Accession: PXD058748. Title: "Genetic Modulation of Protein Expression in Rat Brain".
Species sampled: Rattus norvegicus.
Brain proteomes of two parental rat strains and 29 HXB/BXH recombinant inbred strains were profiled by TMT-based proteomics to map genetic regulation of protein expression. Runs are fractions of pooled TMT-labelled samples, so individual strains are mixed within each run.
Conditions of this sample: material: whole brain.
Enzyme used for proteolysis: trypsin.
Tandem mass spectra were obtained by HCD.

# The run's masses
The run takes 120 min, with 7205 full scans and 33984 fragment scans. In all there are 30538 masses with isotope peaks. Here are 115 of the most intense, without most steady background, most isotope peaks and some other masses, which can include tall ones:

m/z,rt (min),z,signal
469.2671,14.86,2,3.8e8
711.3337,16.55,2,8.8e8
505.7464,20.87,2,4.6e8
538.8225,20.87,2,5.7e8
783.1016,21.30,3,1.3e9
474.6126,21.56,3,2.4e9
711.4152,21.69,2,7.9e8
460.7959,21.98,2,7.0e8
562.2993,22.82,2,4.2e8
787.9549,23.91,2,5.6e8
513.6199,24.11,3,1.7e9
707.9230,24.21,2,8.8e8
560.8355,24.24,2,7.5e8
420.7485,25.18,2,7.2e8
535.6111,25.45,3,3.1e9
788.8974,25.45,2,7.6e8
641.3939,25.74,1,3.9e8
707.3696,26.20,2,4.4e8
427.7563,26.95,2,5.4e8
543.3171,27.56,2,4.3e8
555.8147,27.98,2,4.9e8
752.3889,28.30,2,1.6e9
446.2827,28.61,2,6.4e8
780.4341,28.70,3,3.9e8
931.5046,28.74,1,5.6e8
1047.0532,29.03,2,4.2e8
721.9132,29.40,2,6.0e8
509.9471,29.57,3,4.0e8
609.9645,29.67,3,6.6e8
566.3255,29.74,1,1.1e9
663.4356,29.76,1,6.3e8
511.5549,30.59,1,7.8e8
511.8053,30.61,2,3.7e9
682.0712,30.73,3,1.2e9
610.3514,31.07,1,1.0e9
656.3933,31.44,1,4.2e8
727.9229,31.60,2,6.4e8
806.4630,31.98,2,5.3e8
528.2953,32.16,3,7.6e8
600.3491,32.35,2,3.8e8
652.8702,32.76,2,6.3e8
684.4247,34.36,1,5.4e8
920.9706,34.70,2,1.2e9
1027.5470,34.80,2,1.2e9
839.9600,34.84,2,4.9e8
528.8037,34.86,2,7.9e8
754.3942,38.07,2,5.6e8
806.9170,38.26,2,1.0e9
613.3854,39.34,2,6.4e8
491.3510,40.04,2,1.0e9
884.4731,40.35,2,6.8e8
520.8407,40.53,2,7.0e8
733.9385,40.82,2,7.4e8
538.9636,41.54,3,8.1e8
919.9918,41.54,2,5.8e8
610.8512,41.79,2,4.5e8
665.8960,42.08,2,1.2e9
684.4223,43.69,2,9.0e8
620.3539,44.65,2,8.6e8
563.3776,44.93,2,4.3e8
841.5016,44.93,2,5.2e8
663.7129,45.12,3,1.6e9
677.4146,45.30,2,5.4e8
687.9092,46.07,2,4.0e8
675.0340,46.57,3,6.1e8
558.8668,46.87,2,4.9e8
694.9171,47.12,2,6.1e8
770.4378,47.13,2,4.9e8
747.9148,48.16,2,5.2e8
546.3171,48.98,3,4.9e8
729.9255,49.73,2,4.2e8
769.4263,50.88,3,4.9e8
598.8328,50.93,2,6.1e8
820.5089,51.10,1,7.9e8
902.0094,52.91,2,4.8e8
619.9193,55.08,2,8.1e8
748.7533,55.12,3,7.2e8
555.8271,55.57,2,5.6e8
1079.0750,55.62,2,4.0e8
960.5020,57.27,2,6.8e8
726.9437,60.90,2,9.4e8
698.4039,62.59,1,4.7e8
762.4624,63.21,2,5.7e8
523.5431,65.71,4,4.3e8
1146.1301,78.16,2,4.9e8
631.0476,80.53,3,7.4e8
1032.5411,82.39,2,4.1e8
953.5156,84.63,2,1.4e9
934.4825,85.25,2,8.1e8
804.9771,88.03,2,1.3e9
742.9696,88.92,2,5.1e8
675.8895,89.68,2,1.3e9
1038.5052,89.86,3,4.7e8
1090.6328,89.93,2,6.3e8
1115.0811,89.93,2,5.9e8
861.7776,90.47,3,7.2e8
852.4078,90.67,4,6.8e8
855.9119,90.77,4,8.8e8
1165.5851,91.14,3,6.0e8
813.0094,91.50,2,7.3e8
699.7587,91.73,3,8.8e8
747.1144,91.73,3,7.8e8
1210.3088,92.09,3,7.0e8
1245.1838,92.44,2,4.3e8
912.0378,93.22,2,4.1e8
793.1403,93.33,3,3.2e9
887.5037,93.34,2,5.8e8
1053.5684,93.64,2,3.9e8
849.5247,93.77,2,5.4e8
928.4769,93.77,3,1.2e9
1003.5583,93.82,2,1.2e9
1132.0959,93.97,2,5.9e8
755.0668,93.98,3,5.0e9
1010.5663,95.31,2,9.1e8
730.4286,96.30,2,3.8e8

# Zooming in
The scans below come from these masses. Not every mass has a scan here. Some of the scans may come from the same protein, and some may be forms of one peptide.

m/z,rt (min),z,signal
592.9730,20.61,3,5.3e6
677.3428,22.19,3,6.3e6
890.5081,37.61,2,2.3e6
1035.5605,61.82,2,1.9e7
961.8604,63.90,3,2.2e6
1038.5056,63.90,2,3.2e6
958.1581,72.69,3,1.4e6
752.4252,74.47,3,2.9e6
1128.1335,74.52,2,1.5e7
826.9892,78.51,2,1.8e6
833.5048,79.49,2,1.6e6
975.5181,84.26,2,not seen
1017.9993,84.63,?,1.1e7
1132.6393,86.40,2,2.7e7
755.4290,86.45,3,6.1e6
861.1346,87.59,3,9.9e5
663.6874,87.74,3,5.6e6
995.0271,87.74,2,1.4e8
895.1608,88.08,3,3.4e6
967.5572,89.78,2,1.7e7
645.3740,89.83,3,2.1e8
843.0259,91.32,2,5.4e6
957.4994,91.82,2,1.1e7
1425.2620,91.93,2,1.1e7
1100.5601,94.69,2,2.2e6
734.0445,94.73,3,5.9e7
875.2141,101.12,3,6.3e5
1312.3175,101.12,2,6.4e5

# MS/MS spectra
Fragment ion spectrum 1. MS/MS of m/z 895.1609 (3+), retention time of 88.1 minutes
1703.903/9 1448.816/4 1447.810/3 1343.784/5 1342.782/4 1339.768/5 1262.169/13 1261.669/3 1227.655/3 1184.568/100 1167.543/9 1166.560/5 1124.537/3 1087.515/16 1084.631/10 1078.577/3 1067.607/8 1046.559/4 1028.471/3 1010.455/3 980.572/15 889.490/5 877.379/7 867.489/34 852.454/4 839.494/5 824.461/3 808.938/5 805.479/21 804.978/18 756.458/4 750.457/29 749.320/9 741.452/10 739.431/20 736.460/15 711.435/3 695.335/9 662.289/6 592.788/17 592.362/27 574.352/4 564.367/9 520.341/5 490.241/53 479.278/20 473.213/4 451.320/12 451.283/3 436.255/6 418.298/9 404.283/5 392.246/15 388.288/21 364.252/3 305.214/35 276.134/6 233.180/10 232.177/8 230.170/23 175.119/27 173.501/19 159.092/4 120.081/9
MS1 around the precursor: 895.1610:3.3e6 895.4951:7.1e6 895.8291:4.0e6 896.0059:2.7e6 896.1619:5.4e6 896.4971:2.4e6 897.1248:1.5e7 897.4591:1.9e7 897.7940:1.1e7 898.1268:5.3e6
Sequences that fit:
1) [TMTpro]-SSIFQISK[TMTpro]PPLQSGDWER (confident, 99%)
Protein: Regulator of G-protein signaling 7-binding protein (Rgs7bp, Q5FVH8)
Assigned peaks: immonium F = 120.081 | immonium W = 159.092 | y1+ = 175.119 | int FQ = 276.134 | intact tag = 305.214 | a1+ = 364.252 | b1+ = 392.246 | int PPLQ = 436.255 | a2+ = 451.283 | y3-NH3+ = 473.213 | b2+ = 479.278 | y3+ = 490.241 | int SK[TMTpro] = 520.341 | a3+ = 564.367 | b3-H2O+ = 574.352 | b3+ = 592.362 | y10++ = 592.788 | y5+ = 662.289 | a4+ = 711.435 | b4+ = 739.431 | b8-H2O++ = 741.452 | y6+ = 749.320 | b8++ = 750.457 | y11++ = 808.938 | a5+ = 839.494 | y12++ = 852.454 | b5+ = 867.489 | y7+ = 877.379 | p-NH3+++ = 889.490 | b6+ = 980.572 | y15++ = 1046.559 | b7+ = 1067.607 | y9+ = 1087.515 | y10-H2O+ = 1166.560 | y10-NH3+ = 1167.543 | y10+ = 1184.568 | y12+ = 1703.903

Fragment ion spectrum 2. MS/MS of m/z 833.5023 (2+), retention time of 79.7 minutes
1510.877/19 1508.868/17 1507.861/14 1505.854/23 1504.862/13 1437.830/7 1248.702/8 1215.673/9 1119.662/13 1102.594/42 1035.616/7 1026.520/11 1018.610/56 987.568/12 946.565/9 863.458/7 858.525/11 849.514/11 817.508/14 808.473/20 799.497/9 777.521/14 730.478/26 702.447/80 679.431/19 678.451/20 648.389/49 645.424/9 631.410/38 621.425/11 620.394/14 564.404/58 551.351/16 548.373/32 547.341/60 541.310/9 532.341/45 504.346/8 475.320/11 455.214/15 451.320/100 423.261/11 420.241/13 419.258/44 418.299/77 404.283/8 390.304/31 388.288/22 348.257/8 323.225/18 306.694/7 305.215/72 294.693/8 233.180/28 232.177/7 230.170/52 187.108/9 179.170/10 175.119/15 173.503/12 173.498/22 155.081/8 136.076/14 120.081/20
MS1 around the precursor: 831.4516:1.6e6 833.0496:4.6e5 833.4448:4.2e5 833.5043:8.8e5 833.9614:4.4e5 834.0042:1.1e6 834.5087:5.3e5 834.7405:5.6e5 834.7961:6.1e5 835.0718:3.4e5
Sequences that fit:
1) [TMTpro]-LETPLEDIK[TMTpro] (confident, 99%)
Protein: Interferon gamma inducible protein, isoform CRA_a (Ifi47, A6HDU9)
Assigned peaks: intact tag = 305.215 | a1+ = 390.304 | b1+ = 418.299 | y1+ = 451.320 | int PLED = 455.214 | b2+ = 547.341 | y2+ = 564.404 | a3+ = 620.394 | b3+ = 648.389 | y3+ = 679.431 | y4+ = 808.473 | b5+ = 858.525 | b6+ = 987.568 | y6+ = 1018.610 | b7+ = 1102.594 | y7+ = 1119.662 | b8+ = 1215.673 | y8+ = 1248.702

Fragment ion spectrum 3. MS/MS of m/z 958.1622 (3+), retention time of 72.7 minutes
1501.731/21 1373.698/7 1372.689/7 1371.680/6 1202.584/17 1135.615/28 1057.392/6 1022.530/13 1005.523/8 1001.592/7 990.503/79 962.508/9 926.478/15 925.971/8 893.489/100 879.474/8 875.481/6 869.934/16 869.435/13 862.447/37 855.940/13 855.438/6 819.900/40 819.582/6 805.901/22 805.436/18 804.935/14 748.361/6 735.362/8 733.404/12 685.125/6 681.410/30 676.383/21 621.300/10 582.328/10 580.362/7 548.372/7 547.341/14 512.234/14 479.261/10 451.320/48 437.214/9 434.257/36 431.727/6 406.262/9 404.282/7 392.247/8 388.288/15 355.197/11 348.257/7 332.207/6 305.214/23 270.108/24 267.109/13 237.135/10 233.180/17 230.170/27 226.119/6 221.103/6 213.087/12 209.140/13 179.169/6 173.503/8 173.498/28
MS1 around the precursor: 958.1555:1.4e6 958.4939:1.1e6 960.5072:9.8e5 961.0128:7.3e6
Sequences that fit:
1) [TMTpro]-ELEGEQPDGLEHVLEPDTEK[TMTpro] (confident, 99%)
Protein: Pro-opiomelanocortin (Pomc, A6HAG4)
Assigned peaks: int HV-CO = 209.140 | int PD = 213.087 | int QP = 226.119 | int HV = 237.135 | int EH = 267.109 | int PDG = 270.108 | intact tag = 305.214 | a1+ = 406.262 | b1+ = 434.257 | int GLEH = 437.214 | y1+ = 451.320 | int LEHV = 479.261 | int PDGLE = 512.234 | b2+ = 547.341 | y2+ = 580.362 | b3+ = 676.383 | y3+ = 681.410 | b4+ = 733.404 | b12++ = 819.900 | b5+ = 862.447 | b13++ = 869.435 | b13++ M+1 = 869.934 | y5-H2O+ = 875.481 | y5+ = 893.489 | b14++ = 925.971 | b14++ M+1 = 926.478 | a6+ = 962.508 | b6+ = 990.503 | y6+ = 1022.530 | y7+ = 1135.615 | b8+ = 1202.584 | b10+ = 1372.689 | b10+ M+1 = 1373.698 | b11+ = 1501.731

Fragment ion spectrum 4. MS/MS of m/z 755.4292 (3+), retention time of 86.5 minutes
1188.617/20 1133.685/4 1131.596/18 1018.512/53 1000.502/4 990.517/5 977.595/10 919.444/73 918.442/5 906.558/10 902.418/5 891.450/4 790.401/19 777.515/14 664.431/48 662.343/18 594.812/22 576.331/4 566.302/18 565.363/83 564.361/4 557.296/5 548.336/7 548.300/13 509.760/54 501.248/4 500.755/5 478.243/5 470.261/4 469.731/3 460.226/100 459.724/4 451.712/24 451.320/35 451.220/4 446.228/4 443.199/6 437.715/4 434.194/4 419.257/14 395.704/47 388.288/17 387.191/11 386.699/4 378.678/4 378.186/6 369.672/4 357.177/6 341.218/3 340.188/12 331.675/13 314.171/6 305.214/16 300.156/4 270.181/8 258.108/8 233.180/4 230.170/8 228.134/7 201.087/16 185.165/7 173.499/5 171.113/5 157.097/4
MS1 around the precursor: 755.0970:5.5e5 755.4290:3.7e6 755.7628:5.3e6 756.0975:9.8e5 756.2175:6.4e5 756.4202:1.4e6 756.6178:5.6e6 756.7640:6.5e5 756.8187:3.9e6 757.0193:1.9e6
Sequences that fit:
1) [TMTpro]-NENQEVIGVAELVNK[TMTpro] (confident, 99%)
Protein: cGMP-dependent 3',5'-cyclic phosphodiesterase (Pde2a, Q01062)
Assigned peaks: int GV = 157.097 | int IG = 171.113 | int AE = 201.087 | int GVA = 228.134 | int QE = 258.108 | int VIG = 270.181 | int VAE = 300.156 | intact tag = 305.214 | int AEL = 314.171 | int IGVA = 341.218 | int QEV = 357.177 | b1+ = 419.257 | y1+ = 451.320 | int QEVI = 470.261 | b2+ = 548.300 | y2-NH3+ = 548.336 | y2+ = 565.363 | b3+ = 662.343 | y3+ = 664.431 | y4+ = 777.515 | b4+ = 790.401 | a5+ = 891.450 | b5-NH3+ = 902.418 | y5+ = 906.558 | b5+ = 919.444 | y6+ = 977.595 | a6+ = 990.517 | b6-H2O+ = 1000.502 | b6+ = 1018.512 | b7+ = 1131.596 | y8+ = 1133.685 | b8+ = 1188.617

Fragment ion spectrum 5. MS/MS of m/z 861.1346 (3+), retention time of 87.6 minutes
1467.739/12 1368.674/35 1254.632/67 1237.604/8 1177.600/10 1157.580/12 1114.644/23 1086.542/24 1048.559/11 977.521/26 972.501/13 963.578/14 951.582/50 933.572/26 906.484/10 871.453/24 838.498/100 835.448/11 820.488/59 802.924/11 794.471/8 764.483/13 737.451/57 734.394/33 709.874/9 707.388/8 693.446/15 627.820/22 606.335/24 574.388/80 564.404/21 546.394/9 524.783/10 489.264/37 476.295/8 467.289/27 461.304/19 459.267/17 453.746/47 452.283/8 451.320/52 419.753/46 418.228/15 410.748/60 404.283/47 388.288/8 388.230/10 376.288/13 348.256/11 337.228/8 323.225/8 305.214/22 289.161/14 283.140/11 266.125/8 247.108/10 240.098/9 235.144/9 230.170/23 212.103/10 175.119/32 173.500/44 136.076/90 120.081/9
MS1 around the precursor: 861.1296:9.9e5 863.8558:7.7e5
Sequences that fit:
1) [TMTpro]-VGLYTIYVNPANTHQFAVGGR (confident, 99%)
Protein: DDB1- and CUL4-associated factor 8 (Dcaf8, Q5U2M6)
Assigned peaks: immonium F = 120.081 | immonium Y = 136.076 | y1+ = 175.119 | int NP = 212.103 | int HQ = 266.125 | int NPA = 283.140 | y3+ = 289.161 | intact tag = 305.214 | a1+ = 376.288 | y4+ = 388.230 | b1+ = 404.283 | y5+ = 459.267 | b2+ = 461.304 | a3+ = 546.394 | b3+ = 574.388 | y6+ = 606.335 | y12++ = 627.820 | y7+ = 734.394 | b4+ = 737.451 | b5-H2O+ = 820.488 | b5+ = 838.498 | y8+ = 871.453 | b6-H2O+ = 933.572 | b6+ = 951.582 | y9+ = 972.501 | y10+ = 1086.542 | b7+ = 1114.644 | y11+ = 1157.580 | y12-NH3+ = 1237.604 | y12+ = 1254.632 | y13+ = 1368.674 | y14+ = 1467.739

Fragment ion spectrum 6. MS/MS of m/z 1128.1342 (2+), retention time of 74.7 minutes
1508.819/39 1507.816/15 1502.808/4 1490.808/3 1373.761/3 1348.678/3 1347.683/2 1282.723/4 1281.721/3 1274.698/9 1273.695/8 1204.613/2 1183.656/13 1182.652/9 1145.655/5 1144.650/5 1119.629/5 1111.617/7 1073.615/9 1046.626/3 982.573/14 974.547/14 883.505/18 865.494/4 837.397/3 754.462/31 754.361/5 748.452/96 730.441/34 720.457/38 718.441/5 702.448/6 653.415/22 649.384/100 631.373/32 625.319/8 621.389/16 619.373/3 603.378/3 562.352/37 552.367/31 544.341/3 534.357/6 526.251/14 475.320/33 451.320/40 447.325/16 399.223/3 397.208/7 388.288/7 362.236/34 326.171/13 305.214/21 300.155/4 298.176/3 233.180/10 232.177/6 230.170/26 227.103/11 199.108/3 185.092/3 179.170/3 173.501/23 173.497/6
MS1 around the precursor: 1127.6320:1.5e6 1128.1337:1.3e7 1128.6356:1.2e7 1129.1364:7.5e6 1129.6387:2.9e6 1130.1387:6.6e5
Sequences that fit:
1) [TMTpro]-GLSSVPEVAEVETTTK[TMTpro] (confident, 99%)
Protein: Microtubule-associated protein 2 (Map2, P15146)
Assigned peaks: int PE-CO = 199.108 | int PE = 227.103 | int EVA = 300.155 | intact tag = 305.214 | int VPE = 326.171 | b1+ = 362.236 | int PEVA = 397.208 | int VAEV = 399.223 | a2+ = 447.325 | y1+ = 451.320 | b2+ = 475.320 | int PEVAE = 526.251 | a3+ = 534.357 | b3-H2O+ = 544.341 | y2+ = 552.367 | b3+ = 562.352 | a4+ = 621.389 | int PEVAEV = 625.319 | b4-H2O+ = 631.373 | b4+ = 649.384 | y3+ = 653.415 | a5+ = 720.457 | b5-H2O+ = 730.441 | b5+ = 748.452 | y4+ = 754.462 | y5-H2O+ = 865.494 | y5+ = 883.505 | b7+ = 974.547 | y6+ = 982.573 | b8+ = 1073.615 | y7+ = 1111.617 | p-NH3++ = 1119.629 | b9+ = 1144.650 | b9+ M+1 = 1145.655 | y8+ = 1182.652 | y8+ M+1 = 1183.656 | b10+ = 1273.695 | b10+ M+1 = 1274.698 | y9+ = 1281.721 | y9+ M+1 = 1282.723 | y11+ = 1507.816

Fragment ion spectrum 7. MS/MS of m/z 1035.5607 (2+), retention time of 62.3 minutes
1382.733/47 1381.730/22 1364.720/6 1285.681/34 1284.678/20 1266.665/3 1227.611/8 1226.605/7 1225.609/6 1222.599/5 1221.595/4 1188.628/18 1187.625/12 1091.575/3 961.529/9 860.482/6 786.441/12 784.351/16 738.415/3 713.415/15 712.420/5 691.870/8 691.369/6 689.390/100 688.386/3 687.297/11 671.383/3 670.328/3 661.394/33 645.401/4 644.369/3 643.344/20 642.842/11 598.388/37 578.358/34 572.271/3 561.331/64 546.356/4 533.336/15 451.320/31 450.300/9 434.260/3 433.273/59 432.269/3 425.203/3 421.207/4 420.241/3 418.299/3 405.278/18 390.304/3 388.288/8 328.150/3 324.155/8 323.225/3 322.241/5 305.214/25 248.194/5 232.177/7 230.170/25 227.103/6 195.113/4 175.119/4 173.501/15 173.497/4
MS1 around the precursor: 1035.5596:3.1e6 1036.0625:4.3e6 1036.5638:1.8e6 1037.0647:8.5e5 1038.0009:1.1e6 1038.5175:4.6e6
Sequences that fit:
1) [TMTpro]-QQQPPPETFDFK[TMTpro] (confident, 99%)
Protein: Dynactin subunit 1 (Dctn1, P28023)
Assigned peaks: int PP = 195.113 | int PE = 227.103 | intact tag = 305.214 | int PPE = 324.155 | int PET = 328.150 | a1+ = 405.278 | int PPPE = 421.207 | int PPET = 425.203 | b1+ = 433.273 | y1+ = 451.320 | a2+ = 533.336 | b2+ = 561.331 | int PPETF = 572.271 | y2+ = 598.388 | y8++ = 642.842 | a3+ = 661.394 | b3-H2O+ = 671.383 | int PPETFD = 687.297 | b3+ = 689.390 | y9++ = 691.369 | y9++ M+1 = 691.870 | y3+ = 713.415 | b4+ = 786.441 | y4+ = 860.482 | y5+ = 961.529 | b7-H2O+ = 1091.575 | y7+ = 1187.625 | y8-H2O+ = 1266.665 | y8+ = 1284.678 | y9+ = 1381.730

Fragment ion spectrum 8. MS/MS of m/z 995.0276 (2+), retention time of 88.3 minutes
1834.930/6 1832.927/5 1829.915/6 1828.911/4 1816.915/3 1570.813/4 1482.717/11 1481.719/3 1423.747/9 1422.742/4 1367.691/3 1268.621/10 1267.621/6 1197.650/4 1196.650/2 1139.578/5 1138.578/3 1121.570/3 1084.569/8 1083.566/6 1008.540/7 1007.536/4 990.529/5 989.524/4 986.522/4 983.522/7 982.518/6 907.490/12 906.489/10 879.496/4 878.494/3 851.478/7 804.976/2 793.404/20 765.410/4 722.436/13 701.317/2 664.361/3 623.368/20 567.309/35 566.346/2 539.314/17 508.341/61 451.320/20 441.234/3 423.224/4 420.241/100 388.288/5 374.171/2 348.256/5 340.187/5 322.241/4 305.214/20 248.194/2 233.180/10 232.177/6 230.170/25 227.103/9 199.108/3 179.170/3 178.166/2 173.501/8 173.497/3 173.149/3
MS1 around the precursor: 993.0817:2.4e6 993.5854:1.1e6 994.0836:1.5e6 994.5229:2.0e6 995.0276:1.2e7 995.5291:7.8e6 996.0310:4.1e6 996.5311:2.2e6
Sequences that fit:
1) [TMTpro]-DFPELTMEVDGK[TMTpro] (confident, 99%)
Protein: V-type proton ATPase catalytic subunit A (Atp6v1a, A0A1W2Q641)
Assigned peaks: int PE-CO = 199.108 | int PE = 227.103 | intact tag = 305.214 | int PEL = 340.187 | int FPE = 374.171 | b1+ = 420.241 | int PELT = 441.234 | y1+ = 451.320 | y2+ = 508.341 | a2+ = 539.314 | b2+ = 567.309 | y3+ = 623.368 | b3+ = 664.361 | int PELTME = 701.317 | y4+ = 722.436 | a4+ = 765.410 | b4+ = 793.404 | y5+ = 851.478 | a5+ = 878.494 | b5+ = 906.489 | b5+ M+1 = 907.490 | y6+ = 982.518 | y6+ M+1 = 983.522 | p-NH3++ = 986.522 | b6-H2O+ = 989.524 | b6-H2O+ M+1 = 990.529 | b6+ = 1007.536 | y7+ = 1083.566 | y7+ M+1 = 1084.569 | b7+ = 1138.578 | y8+ = 1196.650 | b8+ = 1267.621 | y10+ = 1422.742 | b10+ = 1481.719

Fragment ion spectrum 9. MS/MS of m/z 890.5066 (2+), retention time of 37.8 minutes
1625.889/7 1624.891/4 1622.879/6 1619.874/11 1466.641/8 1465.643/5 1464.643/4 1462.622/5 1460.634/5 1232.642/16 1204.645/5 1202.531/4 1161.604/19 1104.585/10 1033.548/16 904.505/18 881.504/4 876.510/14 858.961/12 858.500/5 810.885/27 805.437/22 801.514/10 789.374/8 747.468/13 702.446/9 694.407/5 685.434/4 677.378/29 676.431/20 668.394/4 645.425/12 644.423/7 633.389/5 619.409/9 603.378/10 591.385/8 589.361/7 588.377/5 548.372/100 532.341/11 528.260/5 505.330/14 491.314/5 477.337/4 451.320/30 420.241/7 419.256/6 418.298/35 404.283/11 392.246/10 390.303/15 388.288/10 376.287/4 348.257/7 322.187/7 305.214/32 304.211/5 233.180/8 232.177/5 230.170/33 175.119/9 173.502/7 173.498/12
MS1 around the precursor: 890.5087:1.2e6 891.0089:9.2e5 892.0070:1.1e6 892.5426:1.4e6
Sequences that fit:
1) [TMTpro]-LSGDQVEAGAPK[TMTpro] (confident, 99%)
Protein: Treacle ribosome biogenesis factor 1 (Tcof1, D4A206)
Assigned peaks: intact tag = 305.214 | a1+ = 390.303 | b1+ = 418.298 | y1+ = 451.320 | a2+ = 477.337 | b2+ = 505.330 | y2+ = 548.372 | y3+ = 619.409 | y4+ = 676.431 | b4+ = 677.378 | y5+ = 747.468 | b5+ = 805.437 | y6-H2O+ = 858.500 | y6+ = 876.510 | p-H2O++ = 881.504 | b6+ = 904.505 | b7+ = 1033.548 | b8+ = 1104.585 | b9+ = 1161.604 | a10+ = 1204.645 | b10+ = 1232.642

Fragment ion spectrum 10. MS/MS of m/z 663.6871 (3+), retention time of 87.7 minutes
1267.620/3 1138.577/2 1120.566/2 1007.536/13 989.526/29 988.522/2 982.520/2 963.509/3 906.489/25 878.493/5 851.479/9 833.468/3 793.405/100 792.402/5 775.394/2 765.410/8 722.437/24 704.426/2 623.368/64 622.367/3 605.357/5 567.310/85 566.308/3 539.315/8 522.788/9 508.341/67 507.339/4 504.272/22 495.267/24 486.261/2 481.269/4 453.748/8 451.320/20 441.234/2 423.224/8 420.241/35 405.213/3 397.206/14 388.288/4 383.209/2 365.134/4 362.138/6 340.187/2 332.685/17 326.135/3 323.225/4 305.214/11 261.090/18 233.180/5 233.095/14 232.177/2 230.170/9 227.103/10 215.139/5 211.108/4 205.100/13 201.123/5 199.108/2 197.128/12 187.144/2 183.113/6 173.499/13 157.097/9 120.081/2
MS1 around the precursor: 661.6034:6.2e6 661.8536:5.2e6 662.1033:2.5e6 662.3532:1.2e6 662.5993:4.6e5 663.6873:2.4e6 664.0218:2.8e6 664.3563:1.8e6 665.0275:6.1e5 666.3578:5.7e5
Same neutral mass as scan 8, at another charge. The peaks in common include that scan's b7+, b8+, y1+, y2+, y3+, y4+, y5+ and y6+.
Sequences that fit:
1) [TMTpro]-DFPELTMEVDGK[TMTpro] (confident, 99%)
Protein: V-type proton ATPase catalytic subunit A (Atp6v1a, A0A1W2Q641)
Assigned peaks: immonium F = 120.081 | int LT-CO = 187.144 | int LT-H2O = 197.128 | int PE-CO = 199.108 | int TM-CO = 205.100 | int LT = 215.139 | int PE = 227.103 | int TM = 233.095 | int ME = 261.090 | intact tag = 305.214 | int PEL = 340.187 | int TME = 362.138 | b1+ = 420.241 | int PELT = 441.234 | y1+ = 451.320 | y2+ = 508.341 | a2+ = 539.315 | b2+ = 567.310 | y3-H2O+ = 605.357 | y3+ = 623.368 | y4-H2O+ = 704.426 | y4+ = 722.437 | a4+ = 765.410 | b4-H2O+ = 775.394 | b4+ = 793.405 | y5-H2O+ = 833.468 | y5+ = 851.479 | a5+ = 878.493 | b5+ = 906.489 | y6+ = 982.520 | b6-H2O+ = 989.526 | b6+ = 1007.536 | b7-H2O+ = 1120.566 | b7+ = 1138.577 | b8+ = 1267.620

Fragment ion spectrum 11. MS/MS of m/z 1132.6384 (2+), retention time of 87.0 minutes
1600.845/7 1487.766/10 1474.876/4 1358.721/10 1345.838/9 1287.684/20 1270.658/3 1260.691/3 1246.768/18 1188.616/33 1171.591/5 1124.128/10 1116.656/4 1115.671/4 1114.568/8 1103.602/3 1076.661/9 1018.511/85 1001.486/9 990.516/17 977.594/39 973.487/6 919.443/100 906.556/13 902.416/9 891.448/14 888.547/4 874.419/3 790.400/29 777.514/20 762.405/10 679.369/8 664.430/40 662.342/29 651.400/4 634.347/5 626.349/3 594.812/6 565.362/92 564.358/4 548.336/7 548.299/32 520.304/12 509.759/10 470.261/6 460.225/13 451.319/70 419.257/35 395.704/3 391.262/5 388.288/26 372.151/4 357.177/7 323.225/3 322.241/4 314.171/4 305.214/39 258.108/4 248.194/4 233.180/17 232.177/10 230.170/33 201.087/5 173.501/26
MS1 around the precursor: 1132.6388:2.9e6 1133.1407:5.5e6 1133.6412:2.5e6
The same neutral mass as scan 4, at another charge and at about the same time. The peaks in common include scan 4's b6+, b8+, y1+, y2+, y3+, y4+, y5+ and y6+.
Sequences that fit:
1) [TMTpro]-NENQEVIGVAELVNK[TMTpro] (confident, 99%)
Protein: cGMP-dependent 3',5'-cyclic phosphodiesterase (Pde2a, Q01062)
Assigned peaks: int AE = 201.087 | int QE = 258.108 | intact tag = 305.214 | int AEL = 314.171 | int QEV = 357.177 | int ENQ = 372.151 | a1+ = 391.262 | b1+ = 419.257 | y1+ = 451.319 | int QEVI = 470.261 | a2+ = 520.304 | b2+ = 548.299 | y2-NH3+ = 548.336 | y2+ = 565.362 | a3+ = 634.347 | b3+ = 662.342 | y3+ = 664.430 | a4+ = 762.405 | y4+ = 777.514 | b4+ = 790.400 | y5-H2O+ = 888.547 | a5+ = 891.448 | b5-NH3+ = 902.416 | y5+ = 906.556 | b5+ = 919.443 | y6+ = 977.594 | a6+ = 990.516 | b6-NH3+ = 1001.486 | b6+ = 1018.511 | y7+ = 1076.661 | b7-NH3+ = 1114.568 | y8-H2O+ = 1115.671 | y8-NH3+ = 1116.656 | p-NH3++ = 1124.128 | b8-NH3+ = 1171.591 | b8+ = 1188.616 | y9+ = 1246.768 | b9-NH3+ = 1270.658 | b9+ = 1287.684 | y10+ = 1345.838 | b10+ = 1358.721 | y11+ = 1474.876 | b11+ = 1487.766 | b12+ = 1600.845

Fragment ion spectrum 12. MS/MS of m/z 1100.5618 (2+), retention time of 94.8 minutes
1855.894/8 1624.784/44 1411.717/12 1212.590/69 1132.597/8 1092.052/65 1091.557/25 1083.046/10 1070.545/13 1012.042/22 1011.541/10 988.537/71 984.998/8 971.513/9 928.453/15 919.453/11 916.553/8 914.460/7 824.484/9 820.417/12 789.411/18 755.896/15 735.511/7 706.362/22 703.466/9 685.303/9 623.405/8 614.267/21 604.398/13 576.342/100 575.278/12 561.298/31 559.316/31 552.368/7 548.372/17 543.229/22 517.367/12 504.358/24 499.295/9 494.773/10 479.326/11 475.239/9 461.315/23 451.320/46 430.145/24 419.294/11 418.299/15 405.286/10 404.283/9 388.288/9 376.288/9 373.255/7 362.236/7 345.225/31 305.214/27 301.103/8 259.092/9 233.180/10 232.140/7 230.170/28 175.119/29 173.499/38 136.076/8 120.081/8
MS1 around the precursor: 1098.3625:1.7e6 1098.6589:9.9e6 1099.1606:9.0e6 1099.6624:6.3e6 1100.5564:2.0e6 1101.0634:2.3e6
Sequences that fit:
1) [TMTpro]-RDPLSDFFEVESELGR (confident, 99%)
Protein: Calcium/calmodulin-dependent protein kinase type IV (Camk4, P13234)
Assigned peaks: immonium F = 120.081 | y1+ = 175.119 | y2+ = 232.140 | intact tag = 305.214 | y3+ = 345.225 | b1+ = 461.315 | b2-NH3+ = 559.316 | y5+ = 561.298 | b2+ = 576.342 | b9++ = 706.362 | b10++ = 755.896 | y7+ = 789.411 | b11++ = 820.417 | b13-H2O++ = 919.453 | b13++ = 928.453 | b6-NH3+ = 971.513 | b14++ = 984.998 | b6+ = 988.537 | p-H2O++ = 1091.557 | p-NH3++ = 1092.052 | y10+ = 1212.590 | b9+ = 1411.717 | y14+ = 1624.784 | b13+ = 1855.894

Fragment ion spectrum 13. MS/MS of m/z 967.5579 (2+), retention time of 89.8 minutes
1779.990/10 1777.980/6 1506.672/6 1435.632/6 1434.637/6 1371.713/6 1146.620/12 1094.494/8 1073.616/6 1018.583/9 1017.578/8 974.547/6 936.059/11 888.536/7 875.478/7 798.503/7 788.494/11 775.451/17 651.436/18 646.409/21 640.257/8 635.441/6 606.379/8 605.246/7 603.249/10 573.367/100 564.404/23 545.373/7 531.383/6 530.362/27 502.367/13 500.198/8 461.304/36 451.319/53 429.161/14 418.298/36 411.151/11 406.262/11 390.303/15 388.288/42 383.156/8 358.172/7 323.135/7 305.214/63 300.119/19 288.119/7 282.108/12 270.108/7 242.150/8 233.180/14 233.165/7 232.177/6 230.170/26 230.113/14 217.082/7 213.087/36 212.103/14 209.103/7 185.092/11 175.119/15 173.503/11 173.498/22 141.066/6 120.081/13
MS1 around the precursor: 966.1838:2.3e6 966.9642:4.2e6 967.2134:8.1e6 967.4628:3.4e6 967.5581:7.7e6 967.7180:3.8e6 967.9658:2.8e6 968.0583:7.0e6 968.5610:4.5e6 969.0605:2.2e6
Sequences that fit:
1) [TMTpro]-ILDEIEEHSIK[TMTpro] (confident, 99%)
Protein: Septin-2 (Septin2, Q91Y81)
Assigned peaks: intact tag = 305.214 | a1+ = 390.303 | b1+ = 418.298 | y1+ = 451.319 | b2+ = 531.383 | y2+ = 564.404 | b3+ = 646.409 | y3+ = 651.436 | b4+ = 775.451 | y4+ = 788.494 | b5+ = 888.536 | b6+ = 1017.578 | b6+ M+1 = 1018.583 | b7+ = 1146.620

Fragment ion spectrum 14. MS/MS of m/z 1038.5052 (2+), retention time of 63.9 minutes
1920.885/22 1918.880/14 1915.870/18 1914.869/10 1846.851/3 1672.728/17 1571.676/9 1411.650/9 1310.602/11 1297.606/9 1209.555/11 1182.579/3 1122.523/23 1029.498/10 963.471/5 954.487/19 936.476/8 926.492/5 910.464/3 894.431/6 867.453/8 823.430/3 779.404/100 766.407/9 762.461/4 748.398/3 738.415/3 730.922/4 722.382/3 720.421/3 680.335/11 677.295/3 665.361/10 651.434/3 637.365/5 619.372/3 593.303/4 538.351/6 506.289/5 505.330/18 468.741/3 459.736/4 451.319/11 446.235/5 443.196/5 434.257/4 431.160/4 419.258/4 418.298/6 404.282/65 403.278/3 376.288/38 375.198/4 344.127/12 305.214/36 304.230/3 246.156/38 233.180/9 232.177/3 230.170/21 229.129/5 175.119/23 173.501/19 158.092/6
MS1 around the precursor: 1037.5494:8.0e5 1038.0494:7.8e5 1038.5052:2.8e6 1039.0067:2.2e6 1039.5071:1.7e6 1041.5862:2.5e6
Sequences that fit:
1) [TMTpro]-VTC[Carbamidomethyl]TTSPMDVSFAEAR (confident, 99%)
Protein: Tubulin-specific chaperone D (Tbcd, A0A8I5ZJB6)
Assigned peaks: y1-NH3+ = 158.092 | y1+ = 175.119 | y2-NH3+ = 229.129 | y2+ = 246.156 | intact tag = 305.214 | int PMD = 344.127 | y3+ = 375.198 | a1+ = 376.288 | b1+ = 404.282 | int SPMD = 431.160 | int PMDV = 443.196 | y4+ = 446.235 | b2+ = 505.330 | y5+ = 593.303 | a3+ = 637.365 | b3+ = 665.361 | int PMDVSF = 677.295 | y6+ = 680.335 | a4+ = 738.415 | b4-H2O+ = 748.398 | b4+ = 766.407 | y7+ = 779.404 | b5+ = 867.453 | y8+ = 894.431 | a6+ = 926.492 | b6-H2O+ = 936.476 | b6+ = 954.487 | p-H2O++ = 1029.498 | y10+ = 1122.523 | b8+ = 1182.579 | y11+ = 1209.555 | b9+ = 1297.606 | y12+ = 1310.602 | y13+ = 1411.650 | y14+ = 1571.676 | y15+ = 1672.728

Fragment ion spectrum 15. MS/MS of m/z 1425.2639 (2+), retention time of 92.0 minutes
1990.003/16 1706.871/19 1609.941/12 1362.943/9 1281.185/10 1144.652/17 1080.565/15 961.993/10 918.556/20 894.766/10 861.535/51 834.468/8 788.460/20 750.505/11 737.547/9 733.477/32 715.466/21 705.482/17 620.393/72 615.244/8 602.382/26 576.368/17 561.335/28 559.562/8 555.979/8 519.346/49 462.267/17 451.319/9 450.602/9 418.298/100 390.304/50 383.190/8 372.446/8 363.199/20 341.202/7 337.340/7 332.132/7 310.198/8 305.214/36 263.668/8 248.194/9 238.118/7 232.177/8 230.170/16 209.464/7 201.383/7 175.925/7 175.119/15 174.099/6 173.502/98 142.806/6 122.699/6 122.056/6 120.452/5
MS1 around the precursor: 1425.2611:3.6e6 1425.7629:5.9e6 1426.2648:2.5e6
Sequences that fit:
1) [TMTpro]-ITTIQGPEPGTLQEYEQVVVSTR (confident, 99%)
Protein: Ankyrin 1 (Ank1, A0A8I5ZJ94)
Assigned peaks: y1+ = 175.119 | intact tag = 305.214 | y3+ = 363.199 | a1+ = 390.304 | b1+ = 418.298 | y4+ = 462.267 | b2+ = 519.346 | y5+ = 561.335 | b3-H2O+ = 602.382 | b3+ = 620.393 | a4+ = 705.482 | b4-H2O+ = 715.466 | b4+ = 733.477 | y7+ = 788.460 | b5+ = 861.535 | b6+ = 918.556 | y9+ = 1080.565 | b8+ = 1144.652

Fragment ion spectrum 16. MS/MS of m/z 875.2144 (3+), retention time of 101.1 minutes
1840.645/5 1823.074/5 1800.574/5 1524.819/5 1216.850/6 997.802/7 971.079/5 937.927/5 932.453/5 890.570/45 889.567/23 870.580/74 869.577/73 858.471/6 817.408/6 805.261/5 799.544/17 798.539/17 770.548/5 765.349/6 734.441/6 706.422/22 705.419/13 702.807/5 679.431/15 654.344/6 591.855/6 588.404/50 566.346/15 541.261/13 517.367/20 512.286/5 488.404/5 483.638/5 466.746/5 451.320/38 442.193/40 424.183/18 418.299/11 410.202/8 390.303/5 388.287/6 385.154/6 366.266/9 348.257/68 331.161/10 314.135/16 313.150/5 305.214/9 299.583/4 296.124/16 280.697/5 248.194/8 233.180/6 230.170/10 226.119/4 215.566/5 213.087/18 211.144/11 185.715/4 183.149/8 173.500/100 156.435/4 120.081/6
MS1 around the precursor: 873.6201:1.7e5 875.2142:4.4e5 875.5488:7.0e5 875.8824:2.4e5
Sequences that fit:
1) [TMTpro]-LVAPLAPDTQVLVIPLLDK[TMTpro] (confident, 99%)
Protein: cGMP-dependent 3',5'-cyclic phosphodiesterase (Pde2a, Q01062)
Assigned peaks: int PDT-H2O = 296.124 | intact tag = 305.214 | int PDT = 314.135 | a1+ = 390.303 | b1+ = 418.299 | int PDTQ = 442.193 | y1+ = 451.320 | b2+ = 517.367 | int PDTQV = 541.261 | y2+ = 566.346 | b3+ = 588.404 | int PDTQVL = 654.344 | y3+ = 679.431 | a5+ = 770.548 | b5+ = 798.539 | b5+ M+1 = 799.544 | b6+ = 869.577 | b6+ M+1 = 870.580 | y5+ = 889.567

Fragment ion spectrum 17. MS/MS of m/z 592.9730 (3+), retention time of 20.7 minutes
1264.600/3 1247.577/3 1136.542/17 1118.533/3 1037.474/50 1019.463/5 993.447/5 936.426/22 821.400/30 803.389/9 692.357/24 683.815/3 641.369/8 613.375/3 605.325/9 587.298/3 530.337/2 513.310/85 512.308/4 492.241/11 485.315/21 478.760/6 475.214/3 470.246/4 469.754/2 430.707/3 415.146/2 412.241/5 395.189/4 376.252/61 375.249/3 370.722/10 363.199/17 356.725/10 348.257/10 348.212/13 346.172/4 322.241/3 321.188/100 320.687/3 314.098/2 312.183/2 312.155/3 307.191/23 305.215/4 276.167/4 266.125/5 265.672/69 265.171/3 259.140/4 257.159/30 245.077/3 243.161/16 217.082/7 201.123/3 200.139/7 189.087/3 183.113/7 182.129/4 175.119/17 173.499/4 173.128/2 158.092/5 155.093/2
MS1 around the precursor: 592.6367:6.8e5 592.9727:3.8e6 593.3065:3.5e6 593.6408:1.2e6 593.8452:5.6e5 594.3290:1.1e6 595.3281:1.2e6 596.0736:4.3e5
Sequences that fit:
1) [TMTpro]-AHQVTDESLESTR (confident, 99%)
Protein: Synaptosomal-associated protein 23 (Snap23, O70377)
Assigned peaks: y1-NH3+ = 158.092 | int VT-CO = 173.128 | y1+ = 175.119 | int VT-H2O = 183.113 | int ST = 189.087 | int VT = 201.123 | int TD = 217.082 | int DE = 245.077 | b2++ = 257.159 | y2-NH3+ = 259.140 | int HQ = 266.125 | y2+ = 276.167 | intact tag = 305.215 | b3-H2O++ = 312.183 | b3++ = 321.188 | y3-NH3+ = 346.172 | a1+ = 348.257 | y3+ = 363.199 | b4++ = 370.722 | b1+ = 376.252 | b5-H2O++ = 412.241 | b6-H2O++ = 469.754 | b6-NH3++ = 470.246 | y4-NH3+ = 475.214 | b6++ = 478.760 | a2+ = 485.315 | y4+ = 492.241 | b2+ = 513.310 | p-NH3+++ = 587.298 | y5+ = 605.325 | a3+ = 613.375 | b3+ = 641.369 | y6+ = 692.357 | y7-H2O+ = 803.389 | y7+ = 821.400 | y8+ = 936.426 | y9-H2O+ = 1019.463 | y9+ = 1037.474 | y10-H2O+ = 1118.533 | y10+ = 1136.542 | y11-NH3+ = 1247.577 | y11+ = 1264.600

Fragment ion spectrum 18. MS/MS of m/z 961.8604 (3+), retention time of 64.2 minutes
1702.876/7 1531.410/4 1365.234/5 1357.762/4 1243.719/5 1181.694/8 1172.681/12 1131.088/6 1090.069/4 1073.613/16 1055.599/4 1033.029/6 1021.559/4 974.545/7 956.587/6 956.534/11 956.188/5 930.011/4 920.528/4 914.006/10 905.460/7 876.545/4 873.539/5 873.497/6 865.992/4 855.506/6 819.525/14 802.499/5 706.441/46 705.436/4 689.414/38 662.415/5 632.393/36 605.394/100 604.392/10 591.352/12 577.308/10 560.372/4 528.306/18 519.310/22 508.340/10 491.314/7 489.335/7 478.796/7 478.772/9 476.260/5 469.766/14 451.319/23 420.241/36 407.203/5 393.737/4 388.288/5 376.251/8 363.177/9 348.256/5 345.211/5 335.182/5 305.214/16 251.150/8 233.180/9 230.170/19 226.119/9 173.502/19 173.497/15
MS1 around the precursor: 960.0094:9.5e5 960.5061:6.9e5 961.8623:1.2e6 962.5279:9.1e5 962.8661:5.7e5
Sequences that fit:
1) [TMTpro]-DVLGPSTVVANSEEPQHLTPGK[TMTpro] (confident, 99%)
Protein: Oxysterol-binding protein (Osbpl8, A0A0G2JXN8)
Assigned peaks: int PQ = 226.119 | int HL = 251.150 | intact tag = 305.214 | y4-NH3++ = 345.211 | int PQH = 363.177 | b1+ = 420.241 | y1+ = 451.319 | int PQHL = 476.260 | y6++ = 478.796 | a2+ = 491.314 | y2+ = 508.340 | b2+ = 519.310 | int PQHLT = 577.308 | y8++ = 591.352 | a3+ = 604.392 | y3+ = 605.394 | b3+ = 632.393 | b4+ = 689.414 | y4+ = 706.441 | y5-NH3+ = 802.499 | y5+ = 819.525 | b6+ = 873.497 | p-NH3+++ = 956.188 | b7-H2O+ = 956.534 | y6+ = 956.587 | b7+ = 974.545 | b17++ = 1033.029 | b8-H2O+ = 1055.599 | b8+ = 1073.613 | b19-H2O++ = 1131.088 | b9+ = 1172.681 | y8+ = 1181.694 | b10+ = 1243.719 | b11+ = 1357.762 | b14+ = 1702.876

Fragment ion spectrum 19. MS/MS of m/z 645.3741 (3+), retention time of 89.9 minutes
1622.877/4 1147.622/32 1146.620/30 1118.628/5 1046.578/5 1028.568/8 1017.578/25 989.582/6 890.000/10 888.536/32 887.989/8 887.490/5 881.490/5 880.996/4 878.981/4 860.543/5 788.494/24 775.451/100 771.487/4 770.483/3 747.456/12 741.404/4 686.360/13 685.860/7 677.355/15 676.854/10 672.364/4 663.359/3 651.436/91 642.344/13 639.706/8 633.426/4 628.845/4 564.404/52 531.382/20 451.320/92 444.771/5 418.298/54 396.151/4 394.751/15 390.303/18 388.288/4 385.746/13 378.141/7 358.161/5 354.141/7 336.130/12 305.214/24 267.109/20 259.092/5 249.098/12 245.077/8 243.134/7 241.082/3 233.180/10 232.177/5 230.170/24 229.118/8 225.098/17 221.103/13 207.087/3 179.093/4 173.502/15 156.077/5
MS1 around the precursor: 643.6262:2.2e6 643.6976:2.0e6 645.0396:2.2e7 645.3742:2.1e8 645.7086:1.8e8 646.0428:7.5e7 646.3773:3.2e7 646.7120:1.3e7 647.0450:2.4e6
Same neutral mass as scan 13, in a different charge state and at about the same time. The peaks in common include scan 13's b4+, b5+, b6+, b7+, y1+, y2+, y3+ and y4+.
Sequences that fit:
1) [TMTpro]-ILDEIEEHSIK[TMTpro] (confident, 99%)
Protein: Septin-2 (Septin2, Q91Y81)
Assigned peaks: int HS-H2O = 207.087 | int HS = 225.098 | int LD = 229.118 | int EE-H2O = 241.082 | int EI = 243.134 | int DE = 245.077 | int EH-H2O = 249.098 | int EE = 259.092 | int EH = 267.109 | intact tag = 305.214 | int EHS-H2O = 336.130 | int EHS = 354.141 | int LDE = 358.161 | int EEH-H2O = 378.141 | y4-H2O++ = 385.746 | a1+ = 390.303 | y4++ = 394.751 | int EEH = 396.151 | b1+ = 418.298 | y1+ = 451.320 | b2+ = 531.382 | y2+ = 564.404 | y3-H2O+ = 633.426 | b8++ = 642.344 | y3+ = 651.436 | b9-H2O++ = 676.854 | b9-H2O++ M+1 = 677.355 | b9++ = 685.860 | a4+ = 747.456 | y4-H2O+ = 770.483 | b4+ = 775.451 | y4+ = 788.494 | a5+ = 860.543 | b5+ = 888.536 | a6+ = 989.582 | b6+ = 1017.578 | y6-H2O+ = 1028.568 | y6+ = 1046.578 | a7+ = 1118.628 | b7+ = 1146.620 | b7+ M+1 = 1147.622

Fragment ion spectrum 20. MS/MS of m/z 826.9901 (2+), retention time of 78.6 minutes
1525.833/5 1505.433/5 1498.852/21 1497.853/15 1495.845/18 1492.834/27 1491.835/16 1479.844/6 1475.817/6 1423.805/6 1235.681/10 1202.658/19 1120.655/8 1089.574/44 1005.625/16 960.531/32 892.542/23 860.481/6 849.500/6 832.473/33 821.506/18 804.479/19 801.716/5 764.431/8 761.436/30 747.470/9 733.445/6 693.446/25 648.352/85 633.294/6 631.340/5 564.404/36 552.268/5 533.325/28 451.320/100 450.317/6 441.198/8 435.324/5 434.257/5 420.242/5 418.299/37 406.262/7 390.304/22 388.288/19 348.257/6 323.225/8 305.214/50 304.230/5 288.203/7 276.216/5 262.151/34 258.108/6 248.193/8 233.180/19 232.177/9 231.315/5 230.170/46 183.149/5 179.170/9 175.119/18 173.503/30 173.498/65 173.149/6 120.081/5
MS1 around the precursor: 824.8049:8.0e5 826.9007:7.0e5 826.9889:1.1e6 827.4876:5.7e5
Sequences that fit:
1) [TMTpro]-IDDLAQEIK[TMTpro] (confident, 99%)
Protein: Laminin subunit alpha 2 (Lama2, A0A8I5ZPP7)
Assigned peaks: int QE = 258.108 | intact tag = 305.214 | a1+ = 390.304 | b1+ = 418.299 | y1+ = 451.320 | b2+ = 533.325 | y2+ = 564.404 | b3+ = 648.352 | y3+ = 693.446 | a4+ = 733.445 | b4+ = 761.436 | y4-NH3+ = 804.479 | y4+ = 821.506 | b5+ = 832.473 | y5+ = 892.542 | b6+ = 960.531 | y6+ = 1005.625 | b7+ = 1089.574 | y7+ = 1120.655 | b8+ = 1202.658 | y8+ = 1235.681

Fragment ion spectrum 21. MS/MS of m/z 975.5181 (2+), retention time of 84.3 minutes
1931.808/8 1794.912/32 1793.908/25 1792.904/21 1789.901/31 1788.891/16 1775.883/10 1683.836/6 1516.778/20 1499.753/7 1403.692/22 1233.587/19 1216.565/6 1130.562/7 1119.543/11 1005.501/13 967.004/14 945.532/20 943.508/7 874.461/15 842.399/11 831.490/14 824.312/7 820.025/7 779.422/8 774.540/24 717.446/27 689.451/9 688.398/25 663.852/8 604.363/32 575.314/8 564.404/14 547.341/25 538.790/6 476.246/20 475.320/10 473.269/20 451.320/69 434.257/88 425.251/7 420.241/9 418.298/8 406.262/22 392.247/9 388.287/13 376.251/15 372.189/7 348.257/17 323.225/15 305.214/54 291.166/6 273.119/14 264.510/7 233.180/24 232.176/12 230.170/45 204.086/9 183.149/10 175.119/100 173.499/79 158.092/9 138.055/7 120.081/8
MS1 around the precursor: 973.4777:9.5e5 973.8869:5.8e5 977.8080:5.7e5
Sequences that fit:
1) [TMTpro]-ELGINNMGELVSVDR (confident, 99%)
Protein: Leucine-rich repeat neuronal protein 1 (Lrrn1, Q32Q07)
Assigned peaks: y1-NH3+ = 158.092 | y1+ = 175.119 | y2-NH3+ = 273.119 | intact tag = 305.214 | y3-NH3+ = 372.189 | a1+ = 406.262 | b1+ = 434.257 | y4+ = 476.246 | b2+ = 547.341 | y5+ = 575.314 | b3+ = 604.363 | y6+ = 688.398 | a4+ = 689.451 | b4+ = 717.446 | b5+ = 831.490 | y8+ = 874.461 | b6+ = 945.532 | p-NH3++ = 967.004 | y9+ = 1005.501 | y10+ = 1119.543 | y11-NH3+ = 1216.565 | y11+ = 1233.587 | y13+ = 1403.692 | y14-NH3+ = 1499.753 | y14+ = 1516.778

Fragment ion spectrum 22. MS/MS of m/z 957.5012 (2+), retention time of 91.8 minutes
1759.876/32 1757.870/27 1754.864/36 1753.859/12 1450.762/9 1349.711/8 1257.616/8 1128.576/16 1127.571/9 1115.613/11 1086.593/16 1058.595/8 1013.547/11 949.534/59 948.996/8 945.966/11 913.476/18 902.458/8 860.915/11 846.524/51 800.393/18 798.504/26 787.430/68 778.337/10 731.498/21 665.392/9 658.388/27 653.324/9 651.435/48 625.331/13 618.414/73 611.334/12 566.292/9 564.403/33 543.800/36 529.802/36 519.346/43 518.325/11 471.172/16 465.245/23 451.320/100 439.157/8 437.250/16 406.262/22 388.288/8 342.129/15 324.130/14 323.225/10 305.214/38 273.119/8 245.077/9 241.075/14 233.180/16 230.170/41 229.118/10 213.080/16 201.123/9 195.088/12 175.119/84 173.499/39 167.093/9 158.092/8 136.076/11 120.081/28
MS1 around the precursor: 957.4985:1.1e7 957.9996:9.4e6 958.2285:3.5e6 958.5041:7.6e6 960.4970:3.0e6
Sequences that fit:
1) [TMTpro]-C[Carbamidomethyl]TSFLVDELGVVDR (confident, 99%)
Protein: Mitofusin-2 (Mfn2, Q8R500)
Assigned peaks: immonium F = 120.081 | y1-NH3+ = 158.092 | y1+ = 175.119 | y2-NH3+ = 273.119 | intact tag = 305.214 | a1+ = 437.250 | b1+ = 465.245 | b2+ = 566.292 | a3+ = 625.331 | b3+ = 653.324 | y6+ = 658.388 | y7+ = 787.430 | b4+ = 800.393 | y8+ = 902.458 | b5+ = 913.476 | p-NH3++ = 948.996 | b7+ = 1127.571

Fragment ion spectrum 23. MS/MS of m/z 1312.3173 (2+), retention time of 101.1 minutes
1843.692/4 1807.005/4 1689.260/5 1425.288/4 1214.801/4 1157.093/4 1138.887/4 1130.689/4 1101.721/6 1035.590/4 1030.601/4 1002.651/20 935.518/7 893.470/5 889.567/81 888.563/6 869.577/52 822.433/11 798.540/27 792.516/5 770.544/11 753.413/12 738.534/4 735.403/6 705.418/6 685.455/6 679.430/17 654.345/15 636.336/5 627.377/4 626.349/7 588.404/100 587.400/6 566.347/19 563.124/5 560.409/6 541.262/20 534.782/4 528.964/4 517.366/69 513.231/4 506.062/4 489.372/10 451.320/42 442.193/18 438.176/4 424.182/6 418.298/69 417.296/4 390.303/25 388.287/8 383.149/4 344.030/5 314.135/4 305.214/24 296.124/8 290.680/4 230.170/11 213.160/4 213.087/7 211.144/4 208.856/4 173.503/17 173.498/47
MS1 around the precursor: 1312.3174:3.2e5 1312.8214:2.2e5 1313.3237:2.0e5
Same neutral mass as scan 16, at another charge and at about the same time. Shared peaks include that scan's b2+, b3+, b5+, b6+, y1+, y2+, y3+ and y5+.
Sequences that fit:
1) [TMTpro]-LVAPLAPDTQVLVIPLLDK[TMTpro] (confident, 99%)
Protein: cGMP-dependent 3',5'-cyclic phosphodiesterase (Pde2a, Q01062)
Assigned peaks: int PL = 211.144 | int PD = 213.087 | int VL = 213.160 | int PDT-H2O = 296.124 | intact tag = 305.214 | int PDT = 314.135 | a1+ = 390.303 | b1+ = 418.298 | int PDTQ = 442.193 | y1+ = 451.320 | a2+ = 489.372 | b2+ = 517.366 | int PDTQV = 541.262 | a3+ = 560.409 | y2+ = 566.347 | b3+ = 588.404 | int PDTQVL = 654.345 | y3+ = 679.430 | b4+ = 685.455 | a5+ = 770.544 | y4+ = 792.516 | b5+ = 798.540 | b6+ = 869.577 | y5+ = 889.567 | y6+ = 1002.651 | y7+ = 1101.721 | y8+ = 1214.801

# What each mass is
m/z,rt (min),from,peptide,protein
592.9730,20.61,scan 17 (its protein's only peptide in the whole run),[TMTpro]-AHQVTDESLESTR,Snap23 (rests on one peptide)
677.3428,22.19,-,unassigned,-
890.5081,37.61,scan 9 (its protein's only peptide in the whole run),[TMTpro]-LSGDQVEAGAPK[TMTpro],Tcof1 (rests on one peptide)
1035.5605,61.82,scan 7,[TMTpro]-QQQPPPETFDFK[TMTpro],Dctn1
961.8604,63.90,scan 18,[TMTpro]-DVLGPSTVVANSEEPQHLTPGK[TMTpro],Osbpl8
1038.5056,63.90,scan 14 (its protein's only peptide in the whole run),[TMTpro]-VTC[Carbamidomethyl]TTSPMDVSFAEAR,Tbcd (rests on one peptide)
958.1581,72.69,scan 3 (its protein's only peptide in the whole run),[TMTpro]-ELEGEQPDGLEHVLEPDTEK[TMTpro],Pomc (rests on one peptide)
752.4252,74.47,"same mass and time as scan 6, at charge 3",[TMTpro]-GLSSVPEVAEVETTTK[TMTpro],Map2
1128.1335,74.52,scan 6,[TMTpro]-GLSSVPEVAEVETTTK[TMTpro],Map2
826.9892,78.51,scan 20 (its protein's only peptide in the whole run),[TMTpro]-IDDLAQEIK[TMTpro],Lama2 (rests on one peptide)
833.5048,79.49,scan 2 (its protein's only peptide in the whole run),[TMTpro]-LETPLEDIK[TMTpro],Ifi47 (rests on one peptide)
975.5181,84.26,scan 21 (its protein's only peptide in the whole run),[TMTpro]-ELGINNMGELVSVDR,Lrrn1 (rests on one peptide)
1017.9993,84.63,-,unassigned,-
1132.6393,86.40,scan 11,[TMTpro]-NENQEVIGVAELVNK[TMTpro],Pde2a
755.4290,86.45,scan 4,[TMTpro]-NENQEVIGVAELVNK[TMTpro],Pde2a
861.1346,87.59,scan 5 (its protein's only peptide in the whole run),[TMTpro]-VGLYTIYVNPANTHQFAVGGR,Dcaf8 (rests on one peptide)
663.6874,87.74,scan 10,[TMTpro]-DFPELTMEVDGK[TMTpro],Atp6v1a
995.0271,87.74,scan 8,[TMTpro]-DFPELTMEVDGK[TMTpro],Atp6v1a
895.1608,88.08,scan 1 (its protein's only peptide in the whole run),[TMTpro]-SSIFQISK[TMTpro]PPLQSGDWER,Rgs7bp (rests on one peptide)
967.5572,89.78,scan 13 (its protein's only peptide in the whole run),[TMTpro]-ILDEIEEHSIK[TMTpro],Septin2 (rests on one peptide)
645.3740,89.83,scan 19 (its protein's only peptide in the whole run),[TMTpro]-ILDEIEEHSIK[TMTpro],Septin2 (rests on one peptide)
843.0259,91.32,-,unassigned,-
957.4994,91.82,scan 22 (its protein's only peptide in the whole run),[TMTpro]-C[Carbamidomethyl]TSFLVDELGVVDR,Mfn2 (rests on one peptide)
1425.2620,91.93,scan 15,[TMTpro]-ITTIQGPEPGTLQEYEQVVVSTR,Ank1
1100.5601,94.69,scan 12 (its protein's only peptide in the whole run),[TMTpro]-RDPLSDFFEVESELGR,Camk4 (rests on one peptide)
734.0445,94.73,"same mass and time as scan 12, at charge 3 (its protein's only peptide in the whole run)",[TMTpro]-RDPLSDFFEVESELGR,Camk4 (rests on one peptide)
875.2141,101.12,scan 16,[TMTpro]-LVAPLAPDTQVLVIPLLDK[TMTpro],Pde2a
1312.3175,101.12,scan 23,[TMTpro]-LVAPLAPDTQVLVIPLLDK[TMTpro],Pde2a

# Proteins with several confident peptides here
- Scans 4, 11, 16 and 23: 2 peptides of cGMP-dependent 3',5'-cyclic phosphodiesterase (Pde2a, Q01062). These scans cover residues 126-144 and 497-511 of its 928 residues.